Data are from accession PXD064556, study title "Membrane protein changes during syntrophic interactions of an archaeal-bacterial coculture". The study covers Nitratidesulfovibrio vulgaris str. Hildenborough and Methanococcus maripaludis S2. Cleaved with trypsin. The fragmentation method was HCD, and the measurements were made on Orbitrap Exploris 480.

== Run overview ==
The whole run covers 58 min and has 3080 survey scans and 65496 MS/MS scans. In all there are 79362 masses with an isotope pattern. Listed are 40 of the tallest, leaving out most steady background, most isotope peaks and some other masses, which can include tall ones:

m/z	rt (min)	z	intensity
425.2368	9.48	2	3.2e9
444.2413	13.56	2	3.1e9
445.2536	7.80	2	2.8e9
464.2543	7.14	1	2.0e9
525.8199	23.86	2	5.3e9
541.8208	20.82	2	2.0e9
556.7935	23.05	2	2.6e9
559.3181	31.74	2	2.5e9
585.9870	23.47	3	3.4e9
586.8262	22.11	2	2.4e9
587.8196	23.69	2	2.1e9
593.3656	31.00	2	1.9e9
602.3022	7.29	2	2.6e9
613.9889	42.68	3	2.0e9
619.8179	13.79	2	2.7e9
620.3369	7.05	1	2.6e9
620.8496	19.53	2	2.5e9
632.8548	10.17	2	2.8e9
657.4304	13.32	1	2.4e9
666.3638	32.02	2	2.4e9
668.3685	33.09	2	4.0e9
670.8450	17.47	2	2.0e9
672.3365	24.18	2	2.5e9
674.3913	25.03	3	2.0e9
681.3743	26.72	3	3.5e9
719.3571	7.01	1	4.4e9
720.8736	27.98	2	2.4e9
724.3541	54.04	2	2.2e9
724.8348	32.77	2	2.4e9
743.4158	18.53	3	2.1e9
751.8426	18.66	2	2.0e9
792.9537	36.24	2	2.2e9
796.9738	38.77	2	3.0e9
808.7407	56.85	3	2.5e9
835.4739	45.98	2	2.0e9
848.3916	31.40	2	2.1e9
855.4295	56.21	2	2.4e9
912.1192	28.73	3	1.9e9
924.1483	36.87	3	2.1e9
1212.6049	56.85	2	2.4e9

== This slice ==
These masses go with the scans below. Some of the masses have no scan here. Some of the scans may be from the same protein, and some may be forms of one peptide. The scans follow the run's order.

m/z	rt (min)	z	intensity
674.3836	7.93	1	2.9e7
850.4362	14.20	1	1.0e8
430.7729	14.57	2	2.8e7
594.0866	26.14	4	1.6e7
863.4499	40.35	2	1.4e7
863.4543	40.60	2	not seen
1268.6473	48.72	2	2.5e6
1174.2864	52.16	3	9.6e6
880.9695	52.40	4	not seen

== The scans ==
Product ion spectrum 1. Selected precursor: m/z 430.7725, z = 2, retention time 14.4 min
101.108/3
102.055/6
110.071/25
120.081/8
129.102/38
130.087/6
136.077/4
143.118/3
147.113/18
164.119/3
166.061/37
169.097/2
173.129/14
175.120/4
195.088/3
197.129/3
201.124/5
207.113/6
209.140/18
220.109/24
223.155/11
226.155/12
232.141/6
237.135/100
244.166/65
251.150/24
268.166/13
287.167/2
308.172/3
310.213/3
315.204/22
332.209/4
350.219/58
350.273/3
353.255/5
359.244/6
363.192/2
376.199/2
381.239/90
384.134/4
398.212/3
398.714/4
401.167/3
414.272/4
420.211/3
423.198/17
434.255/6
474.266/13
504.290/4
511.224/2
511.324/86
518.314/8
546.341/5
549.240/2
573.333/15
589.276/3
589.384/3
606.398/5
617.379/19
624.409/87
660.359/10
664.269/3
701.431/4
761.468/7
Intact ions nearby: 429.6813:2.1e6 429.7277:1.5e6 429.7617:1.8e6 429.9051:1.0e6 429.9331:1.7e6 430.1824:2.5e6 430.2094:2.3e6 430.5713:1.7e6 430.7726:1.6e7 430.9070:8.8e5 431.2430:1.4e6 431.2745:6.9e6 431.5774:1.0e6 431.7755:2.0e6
Top hit: VHLPVAPK
Assignment confidence: secure, 99%
Peak identities: 147.113 = y1 +K, 244.166 = y2 +P, 315.204 = y3 +A, 414.272 = y4 +V, 511.324 = y5 +P, 624.409 = y6 +L, 761.468 = y7 +H, 381.239 = y7²⁺, 237.135 = b2 +VH, 350.219 = b3 +L, 546.341 = b5 +PV, 617.379 = b6 +A, 129.102 = y1-H2O, 130.087 = y1-NH3, 226.155 = y2-H2O, 332.209 = b3-H2O, 209.140 = a2, 589.384 = a6, 169.097 = internal AP, 197.129 = internal PV, 223.155 = internal HL-CO, 251.150 = internal HL, 268.166 = internal PVA, 310.213 = internal LPV, 101.108 = imm(K), 110.071 = imm(H)
Likely co-fragmented peptide: HGIDPAKVDAIR (3+), giving 175.120 = y1, 195.088 = b2, 308.172 = b3, 423.198 = b4, 474.266 = y4, 573.333 = y5, 701.431 = y6

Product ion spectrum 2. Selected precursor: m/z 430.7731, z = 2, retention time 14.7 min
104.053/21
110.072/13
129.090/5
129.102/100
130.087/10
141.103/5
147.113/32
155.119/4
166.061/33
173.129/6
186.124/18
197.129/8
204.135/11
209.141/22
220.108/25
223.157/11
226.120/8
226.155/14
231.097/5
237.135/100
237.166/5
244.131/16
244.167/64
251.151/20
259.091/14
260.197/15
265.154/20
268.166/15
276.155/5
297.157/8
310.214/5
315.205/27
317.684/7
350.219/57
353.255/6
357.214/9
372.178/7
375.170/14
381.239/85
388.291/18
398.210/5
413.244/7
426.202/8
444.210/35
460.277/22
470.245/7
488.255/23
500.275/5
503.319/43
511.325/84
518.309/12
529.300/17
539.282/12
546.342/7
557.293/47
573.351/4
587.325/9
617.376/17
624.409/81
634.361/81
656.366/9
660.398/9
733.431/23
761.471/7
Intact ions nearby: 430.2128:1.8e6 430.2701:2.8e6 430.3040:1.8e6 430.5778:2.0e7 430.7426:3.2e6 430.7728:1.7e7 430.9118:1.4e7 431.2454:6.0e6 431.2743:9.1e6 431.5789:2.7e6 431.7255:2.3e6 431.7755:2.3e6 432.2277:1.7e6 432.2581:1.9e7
The same precursor as scan 1 and at about the same time. The peaks in common include that scan's b6, y1, y2, y3, y5, y6, y7 and y7²⁺.
Top hit: VHLPVAPK
Assignment confidence: secure, 99%
Peak identities: 147.113 = y1 +K, 244.167 = y2 +P, 315.205 = y3 +A, 511.325 = y5 +PV, 624.409 = y6 +L, 761.471 = y7 +H, 381.239 = y7²⁺, 237.135 = b2 +VH, 350.219 = b3 +L, 546.342 = b5 +PV, 617.376 = b6 +A, 129.102 = y1-H2O, 130.087 = y1-NH3, 226.155 = y2-H2O, 209.141 = a2, 197.129 = internal PV, 223.157 = internal HL-CO, 251.151 = internal HL, 268.166 = internal PVA, 310.214 = internal LPV, 110.072 = imm(H)
Likely co-fragmented peptide: GKEEIVMDKIK (3+), giving 186.124 = b2, 260.197 = y2, 388.291 = y3, 444.210 = b4, 503.319 = y4, 557.293 = b5, 634.361 = y5, 656.366 = b6, 733.431 = y6

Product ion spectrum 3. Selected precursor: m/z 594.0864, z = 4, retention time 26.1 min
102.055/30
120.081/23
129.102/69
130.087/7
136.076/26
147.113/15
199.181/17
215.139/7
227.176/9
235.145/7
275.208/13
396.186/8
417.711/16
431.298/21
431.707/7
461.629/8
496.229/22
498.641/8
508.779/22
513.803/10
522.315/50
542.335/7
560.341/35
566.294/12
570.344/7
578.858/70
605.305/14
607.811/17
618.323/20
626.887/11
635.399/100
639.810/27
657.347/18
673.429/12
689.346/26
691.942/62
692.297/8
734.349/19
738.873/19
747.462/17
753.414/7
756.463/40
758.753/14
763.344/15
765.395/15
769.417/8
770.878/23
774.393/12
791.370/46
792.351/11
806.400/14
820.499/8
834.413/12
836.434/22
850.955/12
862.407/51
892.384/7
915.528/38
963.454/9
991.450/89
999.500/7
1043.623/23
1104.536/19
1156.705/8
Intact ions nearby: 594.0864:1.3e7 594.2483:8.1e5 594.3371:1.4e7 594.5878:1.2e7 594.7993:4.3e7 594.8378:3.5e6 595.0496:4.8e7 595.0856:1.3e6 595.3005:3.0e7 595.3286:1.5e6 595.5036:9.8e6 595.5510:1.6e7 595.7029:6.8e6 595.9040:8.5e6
Top hit: VYRGEEGAEILIKNQIEGVKK
Assignment confidence: secure, 99%
Peak identities: 147.113 = y1 +K, 275.208 = y2 +K, 431.298 = y4 +GV, 560.341 = y5 +E, 673.429 = y6 +I, 915.528 = y8 +NQ, 1043.623 = y9 +K, 522.315 = y9²⁺, 1156.705 = y10 +I, 578.858 = y10²⁺, 635.399 = y11²⁺ +L, 691.942 = y12²⁺ +I, 461.629 = y12³⁺, 756.463 = y13²⁺ +E, 820.499 = y15²⁺ +GA, 758.753 = y20³⁺, 605.305 = b5, 734.349 = b6 +E, 791.370 = b7 +G, 396.186 = b7²⁺, 862.407 = b8 +A, 431.707 = b8²⁺, 991.450 = b9 +E, 496.229 = b9²⁺, 1104.536 = b10 +I, 850.955 = b15²⁺, 129.102 = y1-H2O, 130.087 = y1-NH3, 542.335 = y5-H2O, 513.803 = y9-NH3²⁺, 570.344 = y10-NH3²⁺, 626.887 = y11-NH3²⁺, 747.462 = y13-H2O²⁺, 657.347 = b12-NH3²⁺, 235.145 = a2, 834.413 = a8, 963.454 = a9, 199.181 = internal IL-CO, 227.176 = internal IL, 102.055 = imm(E), 136.076 = imm(Y)

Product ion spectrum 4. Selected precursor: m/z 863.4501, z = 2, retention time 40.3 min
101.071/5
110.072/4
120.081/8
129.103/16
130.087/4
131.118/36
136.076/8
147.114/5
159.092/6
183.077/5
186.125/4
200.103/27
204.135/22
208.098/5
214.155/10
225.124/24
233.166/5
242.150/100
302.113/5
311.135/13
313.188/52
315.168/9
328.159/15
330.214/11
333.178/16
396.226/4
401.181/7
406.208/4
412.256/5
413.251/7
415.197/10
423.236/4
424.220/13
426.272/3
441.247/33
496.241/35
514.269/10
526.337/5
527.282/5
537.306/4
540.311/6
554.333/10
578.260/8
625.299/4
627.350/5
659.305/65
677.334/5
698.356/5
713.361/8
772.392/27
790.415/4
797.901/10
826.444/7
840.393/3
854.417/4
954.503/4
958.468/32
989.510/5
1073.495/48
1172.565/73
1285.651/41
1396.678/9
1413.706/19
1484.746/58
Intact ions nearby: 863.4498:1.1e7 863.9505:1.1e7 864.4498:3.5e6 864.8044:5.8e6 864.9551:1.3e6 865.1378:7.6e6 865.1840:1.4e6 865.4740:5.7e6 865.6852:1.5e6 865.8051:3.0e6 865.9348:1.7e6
Top hit: IQAQIVDWIYYEGK
Assignment confidence: secure, 99%
Peak identities: 147.114 = y1 +K, 204.135 = y2 +G, 333.178 = y3 +E, 496.241 = y4 +Y, 659.305 = y5 +Y, 772.392 = y6 +I, 958.468 = y7 +W, 1073.495 = y8 +D, 1172.565 = y9 +V, 1285.651 = y10 +I, 1413.706 = y11 +Q, 1484.746 = y12 +A, 242.150 = b2 +IQ, 313.188 = b3 +A, 441.247 = b4 +Q, 554.333 = b5 +I, 954.503 = b8 +VDW, 129.103 = y1-H2O, 130.087 = y1-NH3, 186.125 = y2-H2O, 315.168 = y3-H2O, 1396.678 = y11-NH3, 698.356 = y11-H2O²⁺, 797.901 = y13-H2O²⁺, 225.124 = b2-NH3, 423.236 = b4-H2O, 424.220 = b4-NH3, 537.306 = b5-NH3, 214.155 = a2, 413.251 = a4, 526.337 = a5, 200.103 = internal QA, 302.113 = internal DW, 401.181 = internal VDW, 412.256 = internal AQIV, 415.197 = internal DWI, 514.269 = internal IVDW, 578.260 = internal DWIY, 101.071 = imm(Q), 136.076 = imm(Y), 159.092 = imm(W)

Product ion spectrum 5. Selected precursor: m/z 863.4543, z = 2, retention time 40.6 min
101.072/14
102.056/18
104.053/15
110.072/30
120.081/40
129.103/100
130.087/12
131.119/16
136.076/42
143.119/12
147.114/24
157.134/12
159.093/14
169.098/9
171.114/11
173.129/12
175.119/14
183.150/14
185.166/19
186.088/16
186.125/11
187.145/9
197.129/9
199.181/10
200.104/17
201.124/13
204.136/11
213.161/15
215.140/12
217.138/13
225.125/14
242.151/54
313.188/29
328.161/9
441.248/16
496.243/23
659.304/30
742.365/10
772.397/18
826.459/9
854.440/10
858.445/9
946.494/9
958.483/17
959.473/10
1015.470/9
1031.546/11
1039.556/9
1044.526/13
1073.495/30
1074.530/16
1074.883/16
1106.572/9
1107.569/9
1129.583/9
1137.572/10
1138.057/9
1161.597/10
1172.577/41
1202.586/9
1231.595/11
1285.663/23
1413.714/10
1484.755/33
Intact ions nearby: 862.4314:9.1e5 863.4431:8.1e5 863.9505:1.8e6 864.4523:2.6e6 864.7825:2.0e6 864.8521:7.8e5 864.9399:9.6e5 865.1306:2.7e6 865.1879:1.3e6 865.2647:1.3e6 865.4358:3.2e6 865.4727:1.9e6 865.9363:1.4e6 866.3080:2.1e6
Same precursor as scan 4 and at about the same time. The peaks in common include that scan's y5, y6, y7, y8, y9, y10, y11 and y12.
Top hit: IQAQIVDWIYYEGK
Assignment confidence: secure, 99%
Peak identities: 147.114 = y1 +K, 204.136 = y2 +G, 496.243 = y4 +YE, 659.304 = y5 +Y, 772.397 = y6 +I, 958.483 = y7 +W, 1073.495 = y8 +D, 1172.577 = y9 +V, 1285.663 = y10 +I, 1413.714 = y11 +Q, 1484.755 = y12 +A, 242.151 = b2 +IQ, 313.188 = b3 +A, 441.248 = b4 +Q, 129.103 = y1-H2O, 130.087 = y1-NH3, 186.125 = y2-H2O, 225.125 = b2-NH3, 854.440 = prec-H2O²⁺, 185.166 = internal IV-CO, 200.104 = internal QA, 213.161 = internal IV, 101.072 = imm(Q), 102.056 = imm(E), 136.076 = imm(Y), 159.093 = imm(W)

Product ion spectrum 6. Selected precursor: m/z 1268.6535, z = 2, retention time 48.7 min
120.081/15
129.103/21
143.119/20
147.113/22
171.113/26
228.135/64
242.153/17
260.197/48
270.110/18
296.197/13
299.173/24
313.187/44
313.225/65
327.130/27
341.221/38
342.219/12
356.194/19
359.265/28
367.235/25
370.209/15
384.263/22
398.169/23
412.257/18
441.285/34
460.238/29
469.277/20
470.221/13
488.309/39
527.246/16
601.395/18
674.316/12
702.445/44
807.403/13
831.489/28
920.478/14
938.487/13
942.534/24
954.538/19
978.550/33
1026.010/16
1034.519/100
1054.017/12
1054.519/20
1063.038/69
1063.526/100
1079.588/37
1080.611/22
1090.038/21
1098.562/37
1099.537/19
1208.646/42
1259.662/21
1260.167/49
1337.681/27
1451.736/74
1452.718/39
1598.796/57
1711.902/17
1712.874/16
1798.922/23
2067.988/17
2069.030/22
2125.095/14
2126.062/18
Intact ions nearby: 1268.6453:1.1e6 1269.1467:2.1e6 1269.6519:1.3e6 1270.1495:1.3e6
Top hit: VAGIAGPGDSLFNEETFETLEVLK
Assignment confidence: secure, 99%
Peak identities: 147.113 = y1 +K, 260.197 = y2 +L, 359.265 = y3 +V, 488.309 = y4 +E, 601.395 = y5 +L, 702.445 = y6 +T, 831.489 = y7 +E, 978.550 = y8 +F, 1079.588 = y9 +T, 1208.646 = y10 +E, 1337.681 = y11 +E, 1451.736 = y12 +N, 1598.796 = y13 +F, 1711.902 = y14 +L, 1798.922 = y15 +S, 2067.988 = y18 +PGD, 1034.519 = y18²⁺, 1063.038 = y19²⁺ +G, 171.113 = b2 +VA, 228.135 = b3 +G, 341.221 = b4 +I, 412.257 = b5 +A, 469.277 = b6 +G, 938.487 = b11, 129.103 = y1-H2O, 1026.010 = y18-NH3²⁺, 1054.017 = y19-H2O²⁺, 1054.519 = y19-NH3²⁺, 1090.038 = y20-NH3²⁺, 807.403 = b10-H2O, 920.478 = b11-H2O, 143.119 = a2, 313.225 = a4, 384.263 = a5, 441.285 = a6, 1259.662 = prec-H2O²⁺, 242.153 = internal AGI, 270.110 = internal PGD, 299.173 = internal GIAG, 313.187 = internal AGIA, 327.130 = internal GPGD, 120.081 = imm(F), 1260.167 = prec-H2O²⁺ 13C

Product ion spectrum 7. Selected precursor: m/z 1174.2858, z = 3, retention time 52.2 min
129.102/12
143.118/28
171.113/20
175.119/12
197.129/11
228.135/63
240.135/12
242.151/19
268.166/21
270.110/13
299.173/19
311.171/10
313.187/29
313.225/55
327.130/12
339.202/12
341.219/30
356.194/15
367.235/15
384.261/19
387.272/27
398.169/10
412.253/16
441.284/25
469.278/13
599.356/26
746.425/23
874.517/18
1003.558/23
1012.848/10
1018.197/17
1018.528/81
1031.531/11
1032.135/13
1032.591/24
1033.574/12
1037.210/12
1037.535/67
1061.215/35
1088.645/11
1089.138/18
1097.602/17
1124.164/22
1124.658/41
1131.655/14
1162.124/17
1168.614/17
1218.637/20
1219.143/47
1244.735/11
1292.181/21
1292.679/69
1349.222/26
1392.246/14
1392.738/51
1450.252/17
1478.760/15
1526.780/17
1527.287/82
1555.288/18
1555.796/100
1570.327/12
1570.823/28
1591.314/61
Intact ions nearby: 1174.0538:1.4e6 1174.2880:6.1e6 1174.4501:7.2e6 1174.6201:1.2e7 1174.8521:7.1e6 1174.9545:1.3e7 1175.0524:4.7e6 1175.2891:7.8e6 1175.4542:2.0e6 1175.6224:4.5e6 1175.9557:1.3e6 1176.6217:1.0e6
Compared with scan 6, this peptide measures about 984.54 Da heavier. The peaks in common include that scan's b2, b3, b4, b5 and b6. Shifted by that mass, divided by the ion's charge: that scan's y1 to 1131.655 (y9 here), y2 to 1244.735 (y10 here), y18²⁺ to 1526.780 (y26²⁺ here), y19²⁺ to 1555.288 (y27²⁺ here).
Top hit: VAGIAGPGDSLFNEETFETLEVLKEKFPDLVR
Assignment confidence: secure, 99%
Peak identities: 175.119 = y1 +R, 387.272 = y3 +LV, 599.356 = y5 +PD, 746.425 = y6 +F, 874.517 = y7 +K, 1003.558 = y8 +E, 1131.655 = y9 +K, 1244.735 = y10 +L, 1218.637 = y20²⁺, 1292.181 = y21²⁺ +F, 1526.780 = y26²⁺, 1555.288 = y27²⁺ +G, 171.113 = b2 +VA, 228.135 = b3 +G, 341.219 = b4 +I, 412.253 = b5 +A, 469.278 = b6 +G, 143.118 = a2, 313.225 = a4, 384.261 = a5, 441.284 = a6, 1168.614 = prec-NH3³⁺, 242.151 = internal AGI, 270.110 = internal PGD, 299.173 = internal GIAG, 313.187 = internal AGIA, 327.130 = internal GPGD, 339.202 = internal IAGP, 1219.143 = y20²⁺ 13C

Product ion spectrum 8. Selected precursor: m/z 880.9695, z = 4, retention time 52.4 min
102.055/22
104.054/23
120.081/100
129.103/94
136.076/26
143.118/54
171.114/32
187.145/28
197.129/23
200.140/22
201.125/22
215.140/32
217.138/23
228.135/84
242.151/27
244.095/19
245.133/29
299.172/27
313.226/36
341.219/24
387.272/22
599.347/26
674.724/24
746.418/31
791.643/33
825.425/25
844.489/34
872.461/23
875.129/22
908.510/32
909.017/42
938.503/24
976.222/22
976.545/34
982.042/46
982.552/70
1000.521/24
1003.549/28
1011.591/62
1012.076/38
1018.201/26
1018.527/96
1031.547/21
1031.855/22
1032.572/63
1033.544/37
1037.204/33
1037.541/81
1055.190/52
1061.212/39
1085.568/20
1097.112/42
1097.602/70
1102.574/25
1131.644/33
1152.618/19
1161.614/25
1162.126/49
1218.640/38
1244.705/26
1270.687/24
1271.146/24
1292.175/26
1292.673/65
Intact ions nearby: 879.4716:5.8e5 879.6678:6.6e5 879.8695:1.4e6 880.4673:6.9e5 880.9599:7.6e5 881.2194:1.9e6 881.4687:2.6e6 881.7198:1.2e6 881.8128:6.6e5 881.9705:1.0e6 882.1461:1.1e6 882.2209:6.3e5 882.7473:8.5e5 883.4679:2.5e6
The same neutral mass as scan 7, at another charge and at about the same time. Shared peaks include that scan's b4, y3, y5, y6, y8, y9, y20²⁺ and y21²⁺.
Top hit: VAGIAGPGDSLFNEETFETLEVLKEKFPDLVR
Assignment confidence: secure, 99%
Peak identities: 387.272 = y3 +LVR, 599.347 = y5 +PD, 746.418 = y6 +F, 1003.549 = y8 +EK, 1131.644 = y9 +K, 908.510 = y15²⁺, 982.042 = y16²⁺ +F, 1032.572 = y17²⁺ +T, 1097.112 = y18²⁺ +E, 1161.614 = y19²⁺ +E, 1218.640 = y20²⁺ +N, 1292.175 = y21²⁺ +F, 1018.201 = y26³⁺, 1037.204 = y27³⁺ +G, 171.114 = b2 +VA, 228.135 = b3 +G, 341.219 = b4 +I, 825.425 = b10, 938.503 = b11 +L, 1085.568 = b12 +F, 1152.618 = y19-H2O²⁺, 143.118 = a2, 200.140 = a3, 313.226 = a4, 242.151 = internal AGI, 299.172 = internal GIAG, 102.055 = imm(E), 120.081 = imm(F), 909.017 = y15²⁺ 13C, 1037.541 = y27³⁺ 13C, 1292.673 = y21²⁺ 13C

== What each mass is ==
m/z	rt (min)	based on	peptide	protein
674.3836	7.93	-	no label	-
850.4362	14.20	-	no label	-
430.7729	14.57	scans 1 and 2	VHLPVAPK	FeMo cofactor biosynthesis protein NifB (Q6LZH0)
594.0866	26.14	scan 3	VYRGEEGAEILIKNQIEGVKK	FeMo cofactor biosynthesis protein NifB (Q6LZH0)
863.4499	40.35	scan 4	IQAQIVDWIYYEGK	FeMo cofactor biosynthesis protein NifB (Q6LZH0)
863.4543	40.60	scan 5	IQAQIVDWIYYEGK	FeMo cofactor biosynthesis protein NifB (Q6LZH0)
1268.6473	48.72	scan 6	VAGIAGPGDSLFNEETFETLEVLK	FeMo cofactor biosynthesis protein NifB (Q6LZH0)
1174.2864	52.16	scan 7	VAGIAGPGDSLFNEETFETLEVLKEKFPDLVR	FeMo cofactor biosynthesis protein NifB (Q6LZH0)
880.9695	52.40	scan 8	VAGIAGPGDSLFNEETFETLEVLKEKFPDLVR	FeMo cofactor biosynthesis protein NifB (Q6LZH0)

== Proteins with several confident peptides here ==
- Scans 1, 2, 3, 4, 5, 6, 7 and 8: 5 peptides of FeMo cofactor biosynthesis protein NifB (MMP0658, Q6LZH0). These scans cover residues 30-37, 87-118 and 153-187 of its 297 residues.